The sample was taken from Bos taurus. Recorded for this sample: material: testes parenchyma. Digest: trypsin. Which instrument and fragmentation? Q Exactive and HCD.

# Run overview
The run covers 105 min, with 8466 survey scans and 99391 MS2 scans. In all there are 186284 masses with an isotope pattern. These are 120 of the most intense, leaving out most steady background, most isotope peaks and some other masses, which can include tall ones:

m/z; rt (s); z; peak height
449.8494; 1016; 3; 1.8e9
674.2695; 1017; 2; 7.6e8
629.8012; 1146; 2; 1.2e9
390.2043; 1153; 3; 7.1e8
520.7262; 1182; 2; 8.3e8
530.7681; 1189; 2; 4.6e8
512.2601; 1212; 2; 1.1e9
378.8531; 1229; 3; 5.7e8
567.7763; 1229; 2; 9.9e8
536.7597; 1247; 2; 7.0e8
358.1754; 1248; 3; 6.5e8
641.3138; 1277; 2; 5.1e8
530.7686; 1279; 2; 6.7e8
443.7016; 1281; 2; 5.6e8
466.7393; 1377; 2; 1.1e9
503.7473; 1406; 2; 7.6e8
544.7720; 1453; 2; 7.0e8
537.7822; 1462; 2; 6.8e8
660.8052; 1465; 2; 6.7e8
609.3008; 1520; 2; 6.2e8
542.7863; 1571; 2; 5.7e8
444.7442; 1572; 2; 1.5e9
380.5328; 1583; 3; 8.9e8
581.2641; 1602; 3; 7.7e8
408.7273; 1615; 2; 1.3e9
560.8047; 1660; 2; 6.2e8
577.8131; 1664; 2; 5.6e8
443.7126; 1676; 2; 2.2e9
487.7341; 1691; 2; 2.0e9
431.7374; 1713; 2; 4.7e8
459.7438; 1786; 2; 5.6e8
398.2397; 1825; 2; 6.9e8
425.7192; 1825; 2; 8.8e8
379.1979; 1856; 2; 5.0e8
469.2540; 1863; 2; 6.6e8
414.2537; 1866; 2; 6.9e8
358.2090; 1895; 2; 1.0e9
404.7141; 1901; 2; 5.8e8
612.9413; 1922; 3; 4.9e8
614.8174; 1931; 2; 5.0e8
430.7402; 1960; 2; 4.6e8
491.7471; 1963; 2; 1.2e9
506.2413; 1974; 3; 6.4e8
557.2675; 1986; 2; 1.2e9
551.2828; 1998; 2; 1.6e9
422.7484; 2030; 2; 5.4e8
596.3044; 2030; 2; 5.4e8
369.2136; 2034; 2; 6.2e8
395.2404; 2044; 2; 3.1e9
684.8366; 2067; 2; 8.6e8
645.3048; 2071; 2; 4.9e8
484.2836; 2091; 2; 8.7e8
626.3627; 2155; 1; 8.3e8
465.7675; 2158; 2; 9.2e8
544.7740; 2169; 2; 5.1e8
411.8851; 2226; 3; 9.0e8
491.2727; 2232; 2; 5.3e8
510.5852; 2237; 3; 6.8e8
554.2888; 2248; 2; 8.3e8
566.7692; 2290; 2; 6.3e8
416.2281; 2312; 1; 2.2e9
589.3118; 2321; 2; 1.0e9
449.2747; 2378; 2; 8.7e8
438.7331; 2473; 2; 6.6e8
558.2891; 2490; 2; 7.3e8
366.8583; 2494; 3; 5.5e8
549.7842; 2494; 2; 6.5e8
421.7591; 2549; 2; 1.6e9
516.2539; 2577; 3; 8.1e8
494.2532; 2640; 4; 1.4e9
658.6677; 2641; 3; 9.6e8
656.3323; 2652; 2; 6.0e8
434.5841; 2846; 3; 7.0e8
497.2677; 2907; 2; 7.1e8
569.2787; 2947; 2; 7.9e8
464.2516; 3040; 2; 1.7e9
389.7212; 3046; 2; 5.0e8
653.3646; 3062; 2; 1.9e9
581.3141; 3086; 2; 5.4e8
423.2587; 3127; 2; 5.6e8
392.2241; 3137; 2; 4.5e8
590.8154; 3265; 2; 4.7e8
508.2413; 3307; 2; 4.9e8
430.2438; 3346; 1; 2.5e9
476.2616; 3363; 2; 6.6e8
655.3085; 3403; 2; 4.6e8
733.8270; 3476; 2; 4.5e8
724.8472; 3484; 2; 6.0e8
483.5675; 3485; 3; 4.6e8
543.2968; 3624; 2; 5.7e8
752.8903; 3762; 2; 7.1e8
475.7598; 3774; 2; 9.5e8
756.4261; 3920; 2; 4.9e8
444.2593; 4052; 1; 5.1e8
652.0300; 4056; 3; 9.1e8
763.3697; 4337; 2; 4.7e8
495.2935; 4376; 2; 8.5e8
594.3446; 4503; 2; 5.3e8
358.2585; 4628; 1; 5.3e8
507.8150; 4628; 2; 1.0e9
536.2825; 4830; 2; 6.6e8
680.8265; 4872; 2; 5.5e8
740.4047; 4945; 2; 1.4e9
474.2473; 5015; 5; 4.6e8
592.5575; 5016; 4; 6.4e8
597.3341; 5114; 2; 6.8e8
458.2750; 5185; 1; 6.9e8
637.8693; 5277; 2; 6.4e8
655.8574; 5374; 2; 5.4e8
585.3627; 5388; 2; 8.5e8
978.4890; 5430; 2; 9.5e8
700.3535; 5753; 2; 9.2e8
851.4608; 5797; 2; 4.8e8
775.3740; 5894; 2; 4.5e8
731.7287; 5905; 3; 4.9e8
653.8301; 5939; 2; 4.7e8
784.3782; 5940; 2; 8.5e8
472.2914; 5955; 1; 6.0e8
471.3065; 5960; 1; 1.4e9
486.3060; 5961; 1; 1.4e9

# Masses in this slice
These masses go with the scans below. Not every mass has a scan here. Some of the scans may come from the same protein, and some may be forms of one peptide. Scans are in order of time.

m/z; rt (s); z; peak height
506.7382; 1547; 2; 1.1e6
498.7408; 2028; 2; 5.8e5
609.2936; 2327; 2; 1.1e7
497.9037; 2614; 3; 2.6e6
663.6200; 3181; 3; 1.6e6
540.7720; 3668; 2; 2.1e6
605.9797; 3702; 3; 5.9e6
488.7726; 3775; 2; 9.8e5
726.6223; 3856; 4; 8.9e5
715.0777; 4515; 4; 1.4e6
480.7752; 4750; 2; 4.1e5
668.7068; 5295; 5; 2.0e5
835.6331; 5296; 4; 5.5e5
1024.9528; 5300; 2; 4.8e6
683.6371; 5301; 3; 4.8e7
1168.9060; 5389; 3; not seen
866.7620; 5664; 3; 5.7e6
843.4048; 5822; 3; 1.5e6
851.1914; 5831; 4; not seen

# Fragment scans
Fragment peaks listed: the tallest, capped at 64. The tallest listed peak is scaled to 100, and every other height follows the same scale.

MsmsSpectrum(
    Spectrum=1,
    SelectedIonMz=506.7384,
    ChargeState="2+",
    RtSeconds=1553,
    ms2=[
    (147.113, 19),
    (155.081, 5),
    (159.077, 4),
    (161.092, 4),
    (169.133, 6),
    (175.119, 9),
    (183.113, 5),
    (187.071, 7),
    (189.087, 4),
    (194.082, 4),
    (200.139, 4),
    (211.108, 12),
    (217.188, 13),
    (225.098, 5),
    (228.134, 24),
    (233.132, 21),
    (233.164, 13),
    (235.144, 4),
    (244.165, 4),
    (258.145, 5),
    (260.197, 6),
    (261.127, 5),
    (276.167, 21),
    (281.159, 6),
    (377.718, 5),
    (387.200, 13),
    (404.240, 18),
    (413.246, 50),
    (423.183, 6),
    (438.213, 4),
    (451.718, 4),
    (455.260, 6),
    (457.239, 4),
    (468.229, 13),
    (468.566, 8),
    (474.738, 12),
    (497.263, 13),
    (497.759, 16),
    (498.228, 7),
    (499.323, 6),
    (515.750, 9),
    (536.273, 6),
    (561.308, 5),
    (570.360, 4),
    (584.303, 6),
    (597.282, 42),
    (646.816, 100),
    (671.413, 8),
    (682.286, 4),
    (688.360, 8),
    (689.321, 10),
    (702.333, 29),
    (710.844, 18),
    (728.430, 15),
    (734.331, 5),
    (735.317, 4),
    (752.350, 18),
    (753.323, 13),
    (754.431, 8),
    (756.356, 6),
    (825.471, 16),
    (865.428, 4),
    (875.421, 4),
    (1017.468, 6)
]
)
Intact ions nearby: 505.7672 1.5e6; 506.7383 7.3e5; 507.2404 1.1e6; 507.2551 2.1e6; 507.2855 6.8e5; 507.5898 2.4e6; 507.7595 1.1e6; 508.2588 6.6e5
Sequences that fit:
- M[Oxidation]LSEIM[Oxidation]EK (90%)
Protein: Adenylate kinase isoenzyme 1 (AK1, P00570)
Ion assignments:
y1	147.113
a2	233.132
y2-H2O	258.145
b2	261.127
y3	423.183
precursor-CH4SO 2+	474.738
precursor-NH3 2+	498.228
y4	536.273
y6-H2O	734.331
y6-NH3	735.317
y6	752.350
y7	865.428

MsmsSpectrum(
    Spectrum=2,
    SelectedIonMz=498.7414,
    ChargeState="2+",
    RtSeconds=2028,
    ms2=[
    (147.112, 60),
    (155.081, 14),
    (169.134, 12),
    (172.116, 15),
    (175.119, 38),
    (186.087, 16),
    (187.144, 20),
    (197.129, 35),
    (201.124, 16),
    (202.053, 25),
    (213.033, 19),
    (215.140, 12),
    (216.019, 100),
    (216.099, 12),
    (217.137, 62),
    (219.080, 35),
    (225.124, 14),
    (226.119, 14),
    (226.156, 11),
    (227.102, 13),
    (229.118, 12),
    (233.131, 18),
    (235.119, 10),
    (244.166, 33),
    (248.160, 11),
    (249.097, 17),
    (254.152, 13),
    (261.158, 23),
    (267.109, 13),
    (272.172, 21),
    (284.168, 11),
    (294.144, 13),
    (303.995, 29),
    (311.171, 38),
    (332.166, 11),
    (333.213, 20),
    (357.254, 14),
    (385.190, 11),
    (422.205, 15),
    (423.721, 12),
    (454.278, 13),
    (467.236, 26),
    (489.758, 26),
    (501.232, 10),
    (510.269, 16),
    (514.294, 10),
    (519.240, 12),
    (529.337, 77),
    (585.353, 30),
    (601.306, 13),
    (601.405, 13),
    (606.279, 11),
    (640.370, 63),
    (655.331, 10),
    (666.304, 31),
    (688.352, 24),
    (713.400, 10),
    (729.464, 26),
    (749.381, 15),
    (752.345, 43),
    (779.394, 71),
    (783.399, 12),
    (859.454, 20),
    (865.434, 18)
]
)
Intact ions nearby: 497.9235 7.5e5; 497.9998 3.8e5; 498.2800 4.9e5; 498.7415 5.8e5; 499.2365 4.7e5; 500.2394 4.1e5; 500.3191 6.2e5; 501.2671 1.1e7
Against scan 1, the neutral mass is about 15.99 Da lighter. The peaks in common include that scan's y1, y6 and y7.
Sequences that fit:
- MLSEIM[Oxidation]EK (90%)
Protein: Adenylate kinase isoenzyme 1 (AK1, P00570)
Ion assignments:
y1	147.112
a2	217.137
b3	332.166
y4-NH3	519.240
y6-CH4SO	688.352
y6	752.345
y7	865.434

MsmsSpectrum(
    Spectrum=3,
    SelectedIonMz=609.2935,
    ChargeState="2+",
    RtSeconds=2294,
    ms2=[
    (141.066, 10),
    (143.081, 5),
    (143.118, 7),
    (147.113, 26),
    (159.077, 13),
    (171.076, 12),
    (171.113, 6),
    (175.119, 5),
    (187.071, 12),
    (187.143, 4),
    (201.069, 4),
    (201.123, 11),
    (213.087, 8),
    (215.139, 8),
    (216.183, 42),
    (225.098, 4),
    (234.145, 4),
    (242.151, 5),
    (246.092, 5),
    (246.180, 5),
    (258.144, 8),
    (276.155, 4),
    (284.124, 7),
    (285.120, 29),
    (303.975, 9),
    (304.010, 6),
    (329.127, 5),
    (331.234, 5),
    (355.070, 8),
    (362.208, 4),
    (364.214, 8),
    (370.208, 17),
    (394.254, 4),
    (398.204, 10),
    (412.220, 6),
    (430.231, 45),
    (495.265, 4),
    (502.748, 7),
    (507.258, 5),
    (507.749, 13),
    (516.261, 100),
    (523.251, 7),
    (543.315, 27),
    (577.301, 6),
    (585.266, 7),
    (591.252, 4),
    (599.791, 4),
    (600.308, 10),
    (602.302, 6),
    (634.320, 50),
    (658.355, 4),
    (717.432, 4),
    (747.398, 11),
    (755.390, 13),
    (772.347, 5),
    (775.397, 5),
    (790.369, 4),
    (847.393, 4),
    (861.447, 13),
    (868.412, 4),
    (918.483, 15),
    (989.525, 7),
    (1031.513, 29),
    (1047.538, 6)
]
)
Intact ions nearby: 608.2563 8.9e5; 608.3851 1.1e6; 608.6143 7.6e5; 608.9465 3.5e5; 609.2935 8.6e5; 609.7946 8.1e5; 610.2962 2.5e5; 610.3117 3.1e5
Sequences that fit: unassigned

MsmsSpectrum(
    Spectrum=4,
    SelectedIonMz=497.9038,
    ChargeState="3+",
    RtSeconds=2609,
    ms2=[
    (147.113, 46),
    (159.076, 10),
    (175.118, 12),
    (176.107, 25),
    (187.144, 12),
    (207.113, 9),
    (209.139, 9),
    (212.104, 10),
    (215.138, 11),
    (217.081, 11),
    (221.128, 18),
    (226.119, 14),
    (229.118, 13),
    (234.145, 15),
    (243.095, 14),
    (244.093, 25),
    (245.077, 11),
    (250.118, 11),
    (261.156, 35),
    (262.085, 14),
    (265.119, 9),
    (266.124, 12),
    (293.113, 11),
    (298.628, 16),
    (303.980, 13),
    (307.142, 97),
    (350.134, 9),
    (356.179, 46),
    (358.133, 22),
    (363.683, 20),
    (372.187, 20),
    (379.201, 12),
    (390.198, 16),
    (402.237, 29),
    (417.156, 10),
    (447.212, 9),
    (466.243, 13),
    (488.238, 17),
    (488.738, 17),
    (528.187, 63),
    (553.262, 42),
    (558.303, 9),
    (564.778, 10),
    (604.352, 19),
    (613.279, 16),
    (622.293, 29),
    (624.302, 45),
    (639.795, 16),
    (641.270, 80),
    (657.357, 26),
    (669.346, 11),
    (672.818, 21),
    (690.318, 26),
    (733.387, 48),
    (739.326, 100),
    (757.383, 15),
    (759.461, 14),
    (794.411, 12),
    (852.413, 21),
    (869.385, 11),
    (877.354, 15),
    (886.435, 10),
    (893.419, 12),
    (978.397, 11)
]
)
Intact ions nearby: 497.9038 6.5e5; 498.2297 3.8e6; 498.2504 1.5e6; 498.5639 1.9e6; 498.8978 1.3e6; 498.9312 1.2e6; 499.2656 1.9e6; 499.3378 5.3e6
Sequences that fit:
- FTDELEHVESASK (90%)
Protein: Protein diaphanous homolog 2 (DIAPH2, A0A3Q1MNK0)
Ion assignments:
y1	147.113
a2	221.128
y2	234.145
y10 2+	564.778
y11 2+	622.293
y12 2+	672.818
y7	757.383
y8	886.435

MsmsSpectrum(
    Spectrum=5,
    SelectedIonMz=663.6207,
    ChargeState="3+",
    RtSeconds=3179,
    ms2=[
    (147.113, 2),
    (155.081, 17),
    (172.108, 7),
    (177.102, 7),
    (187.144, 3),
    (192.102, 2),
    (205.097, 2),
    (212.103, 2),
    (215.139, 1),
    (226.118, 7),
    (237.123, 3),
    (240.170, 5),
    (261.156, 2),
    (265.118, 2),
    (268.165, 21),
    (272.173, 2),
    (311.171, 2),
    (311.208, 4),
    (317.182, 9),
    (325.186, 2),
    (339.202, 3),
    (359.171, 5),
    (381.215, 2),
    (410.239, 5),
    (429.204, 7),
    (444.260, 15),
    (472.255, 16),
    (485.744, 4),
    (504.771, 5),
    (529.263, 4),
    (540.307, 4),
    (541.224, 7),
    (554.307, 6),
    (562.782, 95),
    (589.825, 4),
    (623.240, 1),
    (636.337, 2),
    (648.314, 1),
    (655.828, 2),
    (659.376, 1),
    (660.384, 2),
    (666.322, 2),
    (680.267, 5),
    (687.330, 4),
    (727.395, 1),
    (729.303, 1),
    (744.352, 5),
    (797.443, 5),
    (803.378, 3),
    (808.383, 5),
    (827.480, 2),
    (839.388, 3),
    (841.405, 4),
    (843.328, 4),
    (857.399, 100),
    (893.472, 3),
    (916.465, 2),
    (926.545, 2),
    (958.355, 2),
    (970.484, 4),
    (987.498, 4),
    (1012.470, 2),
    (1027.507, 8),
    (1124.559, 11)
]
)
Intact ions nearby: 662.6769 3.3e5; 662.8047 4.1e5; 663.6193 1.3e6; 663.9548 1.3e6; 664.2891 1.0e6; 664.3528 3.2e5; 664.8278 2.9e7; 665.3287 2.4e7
Sequences that fit:
- YTIGHAWTTDYGC[Carbamidomethyl]SDNK (90%)
Protein: Prolyl endopeptidase (PREP, Q9XTA2)
Ion assignments:
y1	147.113
a2	237.123
y2	261.156
b2	265.118
y5	623.240
y6	680.267
y7	843.328
y8	958.355

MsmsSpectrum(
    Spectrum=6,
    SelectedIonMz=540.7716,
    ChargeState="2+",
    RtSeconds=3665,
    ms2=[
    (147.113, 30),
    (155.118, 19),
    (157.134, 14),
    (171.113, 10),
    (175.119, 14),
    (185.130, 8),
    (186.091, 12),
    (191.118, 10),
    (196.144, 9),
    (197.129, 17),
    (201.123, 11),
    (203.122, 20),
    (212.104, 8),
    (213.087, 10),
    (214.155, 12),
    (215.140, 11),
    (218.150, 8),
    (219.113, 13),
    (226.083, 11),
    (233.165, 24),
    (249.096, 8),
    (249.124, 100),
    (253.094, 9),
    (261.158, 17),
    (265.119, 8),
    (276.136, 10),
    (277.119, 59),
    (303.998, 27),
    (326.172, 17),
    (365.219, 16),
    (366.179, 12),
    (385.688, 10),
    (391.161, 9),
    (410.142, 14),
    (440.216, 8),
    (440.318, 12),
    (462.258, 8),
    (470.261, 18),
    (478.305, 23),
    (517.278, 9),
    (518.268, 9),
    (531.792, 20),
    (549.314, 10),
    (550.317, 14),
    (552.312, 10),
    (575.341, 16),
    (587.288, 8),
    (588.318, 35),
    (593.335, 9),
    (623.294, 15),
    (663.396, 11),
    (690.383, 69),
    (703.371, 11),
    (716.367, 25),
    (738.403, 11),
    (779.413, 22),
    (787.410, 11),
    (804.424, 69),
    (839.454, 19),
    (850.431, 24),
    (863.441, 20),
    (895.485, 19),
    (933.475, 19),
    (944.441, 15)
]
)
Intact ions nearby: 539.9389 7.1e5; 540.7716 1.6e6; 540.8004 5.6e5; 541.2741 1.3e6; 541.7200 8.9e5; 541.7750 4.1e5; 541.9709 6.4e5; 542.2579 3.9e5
Sequences that fit:
- FENPDLFAK (99%)
Protein: Protein diaphanous homolog 2 (DIAPH2, A0A3Q1MNK0)
Ion assignments:
y1	147.113
y2-NH3	201.123
y2	218.150
a2	249.124
b2	277.119
internal-PDL	326.172
y3	365.219
b3	391.161
internal-NPDL	440.216
y4	478.305
y5	593.335
y6	690.383
y7	804.424
y8	933.475

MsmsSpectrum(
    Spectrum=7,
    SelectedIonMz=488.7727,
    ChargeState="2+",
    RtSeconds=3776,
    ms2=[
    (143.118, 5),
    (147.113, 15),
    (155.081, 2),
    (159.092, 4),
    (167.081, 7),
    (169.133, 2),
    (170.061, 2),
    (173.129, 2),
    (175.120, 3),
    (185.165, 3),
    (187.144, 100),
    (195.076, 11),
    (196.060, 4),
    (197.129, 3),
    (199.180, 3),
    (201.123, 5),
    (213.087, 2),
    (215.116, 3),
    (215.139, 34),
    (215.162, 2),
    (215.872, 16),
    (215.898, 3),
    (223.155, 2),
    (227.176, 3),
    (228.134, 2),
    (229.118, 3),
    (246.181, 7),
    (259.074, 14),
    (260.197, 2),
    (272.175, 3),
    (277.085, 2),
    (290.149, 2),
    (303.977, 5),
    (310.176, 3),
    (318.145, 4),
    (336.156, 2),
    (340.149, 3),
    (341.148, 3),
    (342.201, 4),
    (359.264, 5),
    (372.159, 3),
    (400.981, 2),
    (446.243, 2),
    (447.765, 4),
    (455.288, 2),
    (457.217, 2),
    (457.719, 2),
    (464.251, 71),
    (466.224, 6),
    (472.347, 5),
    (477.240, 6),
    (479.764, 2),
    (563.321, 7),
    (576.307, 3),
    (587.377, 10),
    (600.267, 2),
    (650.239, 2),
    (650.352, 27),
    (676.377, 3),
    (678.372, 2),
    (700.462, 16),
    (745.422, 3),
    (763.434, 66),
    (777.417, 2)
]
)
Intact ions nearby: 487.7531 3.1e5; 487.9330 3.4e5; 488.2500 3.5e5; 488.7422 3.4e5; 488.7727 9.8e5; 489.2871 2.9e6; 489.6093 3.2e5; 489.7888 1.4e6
Sequences that fit:
- EM[Oxidation]LDILVK (90%)
Protein: Rho GTPase-activating protein 10 (ARHGAP10, Q08DP6)
Ion assignments:
y1	147.113
b2-CH4SO	213.087
y2	246.181
b2-H2O	259.074
b2	277.085
y3	359.264
b3-H2O	372.159
y4	472.347
precursor-H2O 2+	479.764
y5	587.377
b5-H2O	600.267
y6	700.462

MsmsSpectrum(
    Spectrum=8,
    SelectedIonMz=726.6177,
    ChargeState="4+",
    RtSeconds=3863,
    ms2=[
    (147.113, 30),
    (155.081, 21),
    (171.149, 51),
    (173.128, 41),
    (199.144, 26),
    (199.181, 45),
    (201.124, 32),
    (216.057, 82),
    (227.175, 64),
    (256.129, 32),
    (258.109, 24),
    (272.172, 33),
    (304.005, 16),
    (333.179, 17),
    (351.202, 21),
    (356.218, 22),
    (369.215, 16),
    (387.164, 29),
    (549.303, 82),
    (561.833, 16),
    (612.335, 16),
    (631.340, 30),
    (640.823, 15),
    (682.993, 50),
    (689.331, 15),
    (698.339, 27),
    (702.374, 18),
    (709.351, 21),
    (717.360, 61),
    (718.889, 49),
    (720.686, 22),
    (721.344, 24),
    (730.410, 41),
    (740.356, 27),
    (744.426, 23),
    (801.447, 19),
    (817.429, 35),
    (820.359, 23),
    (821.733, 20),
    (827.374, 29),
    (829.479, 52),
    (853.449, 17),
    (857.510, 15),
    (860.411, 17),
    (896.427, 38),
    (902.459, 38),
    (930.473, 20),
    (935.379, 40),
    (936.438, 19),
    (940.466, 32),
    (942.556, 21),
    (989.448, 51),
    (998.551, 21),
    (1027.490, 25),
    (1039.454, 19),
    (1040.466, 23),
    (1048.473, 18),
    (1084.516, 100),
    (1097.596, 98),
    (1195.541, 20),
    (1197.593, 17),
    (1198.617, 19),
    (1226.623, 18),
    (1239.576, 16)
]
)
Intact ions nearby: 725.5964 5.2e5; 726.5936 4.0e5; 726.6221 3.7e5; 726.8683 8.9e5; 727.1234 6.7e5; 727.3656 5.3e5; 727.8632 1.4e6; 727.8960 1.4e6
Sequences that fit:
- VVEINHEDLGHDHVSHLDILAVQEGK (90%)
Protein: Solute carrier family 39 member 10 (SLC39A10, F1MM82)
Ion assignments:
y1	147.113
a2	171.149
b2	199.144
y3	333.179
y6	631.340
b18 3+	682.993
b19 3+	720.686
y7	744.426
y22 3+	821.733
y8	857.510
b8	936.438
Apparently also in the isolation window: LLEPAQVQQLADK (2+, m/z 726.91): b2 227.175, b3 356.218, y6 702.374, y7 801.447, y10 1097.596

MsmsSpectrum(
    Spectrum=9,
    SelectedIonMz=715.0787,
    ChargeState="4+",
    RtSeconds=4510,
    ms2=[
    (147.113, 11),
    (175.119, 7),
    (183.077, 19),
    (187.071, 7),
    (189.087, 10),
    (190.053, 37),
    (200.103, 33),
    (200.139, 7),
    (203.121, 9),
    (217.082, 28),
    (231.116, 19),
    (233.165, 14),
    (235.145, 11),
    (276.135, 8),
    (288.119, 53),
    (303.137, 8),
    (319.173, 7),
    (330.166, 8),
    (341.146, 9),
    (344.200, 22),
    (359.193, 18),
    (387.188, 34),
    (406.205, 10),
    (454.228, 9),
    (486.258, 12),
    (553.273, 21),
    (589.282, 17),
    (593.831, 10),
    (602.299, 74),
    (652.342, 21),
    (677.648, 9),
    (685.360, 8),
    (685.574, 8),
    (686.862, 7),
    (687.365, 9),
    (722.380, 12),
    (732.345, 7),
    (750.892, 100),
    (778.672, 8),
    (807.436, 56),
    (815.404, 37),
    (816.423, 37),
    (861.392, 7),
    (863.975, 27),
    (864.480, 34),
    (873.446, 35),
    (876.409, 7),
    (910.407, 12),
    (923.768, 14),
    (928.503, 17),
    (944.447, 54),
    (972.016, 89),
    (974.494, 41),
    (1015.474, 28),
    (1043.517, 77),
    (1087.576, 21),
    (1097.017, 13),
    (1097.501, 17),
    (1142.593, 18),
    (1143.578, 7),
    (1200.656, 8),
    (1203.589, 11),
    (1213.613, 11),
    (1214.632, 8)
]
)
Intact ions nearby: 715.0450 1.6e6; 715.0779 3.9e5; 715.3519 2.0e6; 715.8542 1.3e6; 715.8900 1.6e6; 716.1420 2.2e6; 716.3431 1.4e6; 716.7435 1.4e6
Sequences that fit:
- [Acetyl]-M[Oxidation]LSFQYPDVYRDETAVQDYHGHK (60%)
Protein: Prolyl endopeptidase (PREP, Q9XTA2), if the peptide is right
Ion assignments:
y1	147.113
b1	190.053
y4-NH3 2+	231.116
b2	303.137
y17 2+	1015.474
Apparently also in the isolation window: SEAVVEYVFSGSR (2+, m/z 715.35): y1 175.119, b2 217.082, b3 288.119, y3 319.173, b4 387.188, y4 406.205, b5 486.258, y5 553.273, y6 652.342, y7 815.404, y8 944.447, y9 1043.517, y11 1213.613

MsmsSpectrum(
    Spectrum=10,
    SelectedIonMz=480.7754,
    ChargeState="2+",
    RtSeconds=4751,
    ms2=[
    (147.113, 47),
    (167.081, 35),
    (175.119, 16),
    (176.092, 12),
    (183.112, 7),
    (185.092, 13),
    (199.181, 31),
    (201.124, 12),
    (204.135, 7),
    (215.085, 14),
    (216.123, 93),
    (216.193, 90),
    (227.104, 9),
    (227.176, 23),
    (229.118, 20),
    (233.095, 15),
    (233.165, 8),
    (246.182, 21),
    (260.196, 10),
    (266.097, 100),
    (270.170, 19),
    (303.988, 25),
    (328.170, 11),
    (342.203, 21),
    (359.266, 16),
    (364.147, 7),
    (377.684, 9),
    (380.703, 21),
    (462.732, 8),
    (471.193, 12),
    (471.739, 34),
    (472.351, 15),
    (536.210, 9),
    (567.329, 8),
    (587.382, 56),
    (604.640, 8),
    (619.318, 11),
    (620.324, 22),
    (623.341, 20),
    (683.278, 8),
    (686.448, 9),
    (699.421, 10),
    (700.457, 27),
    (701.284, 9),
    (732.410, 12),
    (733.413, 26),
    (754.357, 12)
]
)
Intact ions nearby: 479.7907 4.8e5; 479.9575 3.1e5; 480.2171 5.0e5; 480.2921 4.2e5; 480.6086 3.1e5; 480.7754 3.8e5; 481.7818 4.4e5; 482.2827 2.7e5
Compared with scan 7, this peptide measures about 15.99 Da lighter. Shared peaks include scan 7's y1, y2, y3, y4, y5 and y6.
Sequences that fit:
- EMLDILVK (99%)
Protein: Rho GTPase-activating protein 10 (ARHGAP10, Q08DP6)
Ion assignments:
y1	147.113
a2	233.095
y2	246.182
internal-LDI	342.203
y3	359.266
b4-H2O	471.193
y4	472.351
y5	587.382
y6	700.457

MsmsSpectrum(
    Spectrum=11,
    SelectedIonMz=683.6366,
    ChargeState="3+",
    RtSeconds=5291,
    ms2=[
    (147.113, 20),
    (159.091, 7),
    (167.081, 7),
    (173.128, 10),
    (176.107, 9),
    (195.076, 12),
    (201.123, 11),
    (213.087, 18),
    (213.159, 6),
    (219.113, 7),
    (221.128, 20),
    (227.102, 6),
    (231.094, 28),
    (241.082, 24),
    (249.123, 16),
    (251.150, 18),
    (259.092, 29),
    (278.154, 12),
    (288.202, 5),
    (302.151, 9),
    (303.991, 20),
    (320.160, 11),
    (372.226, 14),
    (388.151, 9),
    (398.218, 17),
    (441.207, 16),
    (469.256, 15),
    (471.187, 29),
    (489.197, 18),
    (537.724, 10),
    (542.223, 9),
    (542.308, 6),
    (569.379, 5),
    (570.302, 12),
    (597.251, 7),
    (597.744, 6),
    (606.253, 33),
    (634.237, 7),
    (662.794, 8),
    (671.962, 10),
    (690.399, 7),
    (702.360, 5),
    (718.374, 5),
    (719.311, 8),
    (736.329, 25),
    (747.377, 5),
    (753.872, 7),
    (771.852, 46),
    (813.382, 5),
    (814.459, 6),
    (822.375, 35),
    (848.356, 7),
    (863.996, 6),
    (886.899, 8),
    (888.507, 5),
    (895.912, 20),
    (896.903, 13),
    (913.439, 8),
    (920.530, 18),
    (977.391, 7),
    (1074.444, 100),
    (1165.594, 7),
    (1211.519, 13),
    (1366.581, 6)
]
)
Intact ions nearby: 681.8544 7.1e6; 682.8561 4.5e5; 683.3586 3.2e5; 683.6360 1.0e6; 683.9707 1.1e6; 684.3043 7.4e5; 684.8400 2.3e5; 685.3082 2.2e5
Sequences that fit:
- EEFTAFLHPEEYDYMK (99%)
Protein: Calumenin (CALU, Q3T0K1)
Ion assignments:
y1	147.113
internal-AF	219.113
internal-FT-CO	221.128
internal-PE	227.102
a2	231.094
b2-H2O	241.082
internal-FT	249.123
internal-LH	251.150
b2	259.092
y2	278.154
internal-FTA-H2O	302.151
internal-FTA	320.160
b3-H2O	388.151
internal-FLH	398.218
internal-AFLH	469.256
y7 2+	489.197
y8 2+	537.724
y9-H2O 2+	597.251
y9-NH3 2+	597.744
y9 2+	606.253
internal-PEEYD	634.237
y10 2+	662.794
y5	719.311
y11 2+	736.329
y12 2+	771.852
y13-H2O 2+	813.382
y13 2+	822.375
y6	848.356
y14-H2O 2+	886.899
y14 2+	895.912
y7	977.391
y8	1074.444
y9	1211.519

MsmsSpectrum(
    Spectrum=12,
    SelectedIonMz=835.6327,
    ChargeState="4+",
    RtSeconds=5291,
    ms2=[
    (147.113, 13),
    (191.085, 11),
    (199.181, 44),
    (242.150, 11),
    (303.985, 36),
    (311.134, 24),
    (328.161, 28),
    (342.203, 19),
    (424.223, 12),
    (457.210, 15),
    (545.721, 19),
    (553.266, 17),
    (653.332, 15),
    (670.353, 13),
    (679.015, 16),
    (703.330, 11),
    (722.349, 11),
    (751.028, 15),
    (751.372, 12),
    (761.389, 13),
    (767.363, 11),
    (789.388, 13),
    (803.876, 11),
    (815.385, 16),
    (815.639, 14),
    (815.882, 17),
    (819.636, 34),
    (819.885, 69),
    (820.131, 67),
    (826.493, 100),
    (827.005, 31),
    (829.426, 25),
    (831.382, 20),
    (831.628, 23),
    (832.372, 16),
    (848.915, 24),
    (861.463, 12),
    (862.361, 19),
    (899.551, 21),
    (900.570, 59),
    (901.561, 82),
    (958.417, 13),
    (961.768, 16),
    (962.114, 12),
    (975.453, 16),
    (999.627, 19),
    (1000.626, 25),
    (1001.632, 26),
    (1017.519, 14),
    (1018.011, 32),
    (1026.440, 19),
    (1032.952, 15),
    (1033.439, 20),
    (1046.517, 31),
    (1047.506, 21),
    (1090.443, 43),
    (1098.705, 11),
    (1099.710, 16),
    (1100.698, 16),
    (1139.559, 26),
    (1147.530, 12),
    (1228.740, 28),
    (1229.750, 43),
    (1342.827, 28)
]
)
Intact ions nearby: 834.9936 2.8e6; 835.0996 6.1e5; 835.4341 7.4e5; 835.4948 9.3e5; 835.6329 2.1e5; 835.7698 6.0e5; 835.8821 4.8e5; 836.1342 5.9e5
Sequences that fit:
- M[Oxidation]ADKDGDLIATKEEFTAFLHPEEYDYM[Oxidation]K (90%)
Protein: Calumenin (CALU, Q3T0K1)
Ion assignments:
y1	147.113
a2	191.085
y3	457.210
y8 2+	545.721
b14 2+	767.363
precursor-CH4SO 4+	819.636
precursor-CH4SO 4+ isotope	819.885
precursor-CH4SO 4+ 2nd isotope	820.131
precursor-NH3 4+	831.382
precursor-NH3 4+ isotope	831.628
b15-NH3 2+	832.372
b8	862.361
b9-NH3	958.417
b25 3+	961.768
b9	975.453
y8-CH4SO	1026.440
y16 2+	1032.952
y8	1090.443
b11	1147.530

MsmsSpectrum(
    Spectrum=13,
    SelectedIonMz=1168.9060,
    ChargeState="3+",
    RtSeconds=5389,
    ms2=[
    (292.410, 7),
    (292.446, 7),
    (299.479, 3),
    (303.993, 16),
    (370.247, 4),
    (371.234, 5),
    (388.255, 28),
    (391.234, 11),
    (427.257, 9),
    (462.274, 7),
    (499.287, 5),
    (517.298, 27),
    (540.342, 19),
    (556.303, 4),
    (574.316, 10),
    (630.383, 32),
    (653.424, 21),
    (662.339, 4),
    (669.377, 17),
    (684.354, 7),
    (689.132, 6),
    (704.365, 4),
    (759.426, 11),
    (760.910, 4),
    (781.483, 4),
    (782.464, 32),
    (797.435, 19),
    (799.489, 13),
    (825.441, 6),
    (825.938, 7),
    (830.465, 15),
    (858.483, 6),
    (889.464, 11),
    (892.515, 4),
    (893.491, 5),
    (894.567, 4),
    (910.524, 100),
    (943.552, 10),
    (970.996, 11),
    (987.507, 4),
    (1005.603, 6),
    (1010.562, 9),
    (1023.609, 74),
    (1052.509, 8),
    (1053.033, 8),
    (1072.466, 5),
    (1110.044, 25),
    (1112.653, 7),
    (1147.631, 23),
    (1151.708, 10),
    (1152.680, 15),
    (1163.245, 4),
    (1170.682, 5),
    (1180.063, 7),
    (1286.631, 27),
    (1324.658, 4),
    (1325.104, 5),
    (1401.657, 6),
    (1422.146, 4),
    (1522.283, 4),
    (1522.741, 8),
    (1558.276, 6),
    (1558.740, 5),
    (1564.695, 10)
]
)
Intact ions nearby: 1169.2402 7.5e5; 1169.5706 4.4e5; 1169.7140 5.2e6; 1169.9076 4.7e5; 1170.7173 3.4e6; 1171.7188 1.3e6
Sequences that fit:
- RIEVEQALAHPYLEQYYDPSDEPVAEAPFK (90%)
Protein: Mitogen-activated protein kinase 1 (MAPK1, P46196)
Ion assignments:
a3	371.234
y3	391.234
y4	462.274
b10 2+	574.316
y6	662.339
b12 2+	704.365
b13 2+	760.910
b14 2+	825.441
b14 2+ isotope	825.938
y8	858.483
b15 2+	889.464
b16 2+	970.996
y9	987.507
b9	1010.562
b17 2+	1052.509
b18 2+	1110.044
b10	1147.631
precursor-NH3 3+	1163.245
y12	1286.631
y13	1401.657
y14	1564.695

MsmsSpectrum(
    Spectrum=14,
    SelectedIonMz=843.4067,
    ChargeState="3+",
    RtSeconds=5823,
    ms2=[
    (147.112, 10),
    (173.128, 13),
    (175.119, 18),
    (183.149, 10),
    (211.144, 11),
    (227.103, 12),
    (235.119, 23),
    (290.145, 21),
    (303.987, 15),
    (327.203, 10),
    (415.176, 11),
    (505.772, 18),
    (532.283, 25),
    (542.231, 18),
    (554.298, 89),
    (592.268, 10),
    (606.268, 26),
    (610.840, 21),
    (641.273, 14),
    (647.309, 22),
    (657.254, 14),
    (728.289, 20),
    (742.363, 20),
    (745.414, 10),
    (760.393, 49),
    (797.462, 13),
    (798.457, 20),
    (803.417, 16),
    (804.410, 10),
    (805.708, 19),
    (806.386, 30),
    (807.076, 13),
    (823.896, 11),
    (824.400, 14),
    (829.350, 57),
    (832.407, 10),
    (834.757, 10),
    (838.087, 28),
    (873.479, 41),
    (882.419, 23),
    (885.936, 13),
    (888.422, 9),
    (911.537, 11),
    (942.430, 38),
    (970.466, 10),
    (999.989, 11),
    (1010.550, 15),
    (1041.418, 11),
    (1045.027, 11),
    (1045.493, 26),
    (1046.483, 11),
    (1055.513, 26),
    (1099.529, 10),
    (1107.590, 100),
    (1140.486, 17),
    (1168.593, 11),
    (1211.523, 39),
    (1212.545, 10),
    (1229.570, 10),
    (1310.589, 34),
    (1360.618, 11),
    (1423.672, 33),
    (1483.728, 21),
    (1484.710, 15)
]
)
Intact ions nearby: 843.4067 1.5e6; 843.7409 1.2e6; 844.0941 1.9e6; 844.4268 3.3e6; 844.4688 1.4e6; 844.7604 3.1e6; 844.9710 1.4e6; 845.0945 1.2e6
Sequences that fit:
- LPEADDIQYPSMLLLTADHDDR (99%)
Protein: Prolyl endopeptidase (PREP, Q9XTA2)
Ion assignments:
y1	175.119
a2	183.149
b2	211.144
y2	290.145
y7 2+	415.176
y4	542.231
b6	641.273
y5	657.254
y6	728.289
y13 2+	742.363
y21 3+	805.708
y14 2+	823.896
y14 2+ isotope	824.400
y7	829.350
b8	882.419
y8	942.430
b9	1045.493
y9	1055.513
y10	1168.593
b11-NH3	1212.545
b11	1229.570
b12	1360.618
y13	1483.728

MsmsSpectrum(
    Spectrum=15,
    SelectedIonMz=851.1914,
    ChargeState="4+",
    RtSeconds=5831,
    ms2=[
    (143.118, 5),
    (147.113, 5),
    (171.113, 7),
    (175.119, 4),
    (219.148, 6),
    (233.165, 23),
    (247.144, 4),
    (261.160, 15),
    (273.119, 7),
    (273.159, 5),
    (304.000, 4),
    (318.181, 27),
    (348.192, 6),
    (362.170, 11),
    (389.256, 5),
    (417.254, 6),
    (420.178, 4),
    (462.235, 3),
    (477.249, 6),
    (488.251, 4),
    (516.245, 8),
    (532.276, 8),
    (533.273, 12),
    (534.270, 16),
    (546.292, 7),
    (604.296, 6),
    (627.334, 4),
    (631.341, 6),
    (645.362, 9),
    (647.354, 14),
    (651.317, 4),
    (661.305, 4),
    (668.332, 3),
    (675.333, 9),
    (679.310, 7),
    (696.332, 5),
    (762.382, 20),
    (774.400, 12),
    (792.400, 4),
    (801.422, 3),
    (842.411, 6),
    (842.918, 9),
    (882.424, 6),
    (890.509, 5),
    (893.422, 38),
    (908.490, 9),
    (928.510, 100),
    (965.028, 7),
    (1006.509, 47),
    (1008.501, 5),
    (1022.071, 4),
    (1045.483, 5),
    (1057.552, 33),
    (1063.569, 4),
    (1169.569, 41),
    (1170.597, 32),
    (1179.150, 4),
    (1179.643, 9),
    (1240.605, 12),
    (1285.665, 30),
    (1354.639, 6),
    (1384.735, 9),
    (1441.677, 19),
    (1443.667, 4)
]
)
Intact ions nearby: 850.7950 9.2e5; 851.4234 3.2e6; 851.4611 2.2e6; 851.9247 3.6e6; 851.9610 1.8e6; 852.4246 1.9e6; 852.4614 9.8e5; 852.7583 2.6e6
Sequences that fit:
- LPEADDIQYPSMLLLTADHDDRVVPLHSLK (60%)
Protein: a variant or close relative of Prolyl endopeptidase (PREP, Q9XTA2), if the peptide is right
Ion assignments:
y1	147.113
y11-NH3 2+	631.341
y14 2+	801.422
b8	882.424
y16 2+	908.490
y17 2+	965.028
b9	1045.483

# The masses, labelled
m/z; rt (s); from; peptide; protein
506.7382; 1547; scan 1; M[Oxidation]LSEIM[Oxidation]EK; AK1
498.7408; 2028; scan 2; MLSEIM[Oxidation]EK; AK1
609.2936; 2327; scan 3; unknown; -
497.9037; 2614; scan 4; FTDELEHVESASK; DIAPH2
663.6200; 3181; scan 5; YTIGHAWTTDYGC[Carbamidomethyl]SDNK; PREP
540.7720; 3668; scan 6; FENPDLFAK; DIAPH2
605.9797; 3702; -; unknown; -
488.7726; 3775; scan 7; EM[Oxidation]LDILVK; ARHGAP10
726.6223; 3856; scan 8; VVEINHEDLGHDHVSHLDILAVQEGK; SLC39A10
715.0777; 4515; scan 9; [Acetyl]-M[Oxidation]LSFQYPDVYRDETAVQDYHGHK (uncertain); PREP, if the peptide is right
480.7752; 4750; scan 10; EMLDILVK; ARHGAP10
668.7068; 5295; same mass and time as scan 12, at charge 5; M[Oxidation]ADKDGDLIATKEEFTAFLHPEEYDYM[Oxidation]K; CALU
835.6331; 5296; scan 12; M[Oxidation]ADKDGDLIATKEEFTAFLHPEEYDYM[Oxidation]K; CALU
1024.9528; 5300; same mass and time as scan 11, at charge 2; EEFTAFLHPEEYDYMK; CALU
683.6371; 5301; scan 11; EEFTAFLHPEEYDYMK; CALU
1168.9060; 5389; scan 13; RIEVEQALAHPYLEQYYDPSDEPVAEAPFK; MAPK1
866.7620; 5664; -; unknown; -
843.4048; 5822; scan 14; LPEADDIQYPSMLLLTADHDDR; PREP
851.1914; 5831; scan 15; LPEADDIQYPSMLLLTADHDDRVVPLHSLK (uncertain); a variant or close relative of PREP, if the peptide is right

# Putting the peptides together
- Scans 4 and 6: 2 peptides of Protein diaphanous homolog 2 (DIAPH2, A0A3Q1MNK0). These scans cover residues 654-662 and 883-895 of its 1116 residues.
- Scans 5 and 14: 2 peptides of Prolyl endopeptidase (PREP, Q9XTA2). These scans cover residues 589-605 and 622-643 of its 710 residues. Scans 9 and 15 may belong here too.
- Scans 11 and 12: 2 peptides of Calumenin (CALU, Q3T0K1). These scans cover residues 162-189 of its 315 residues.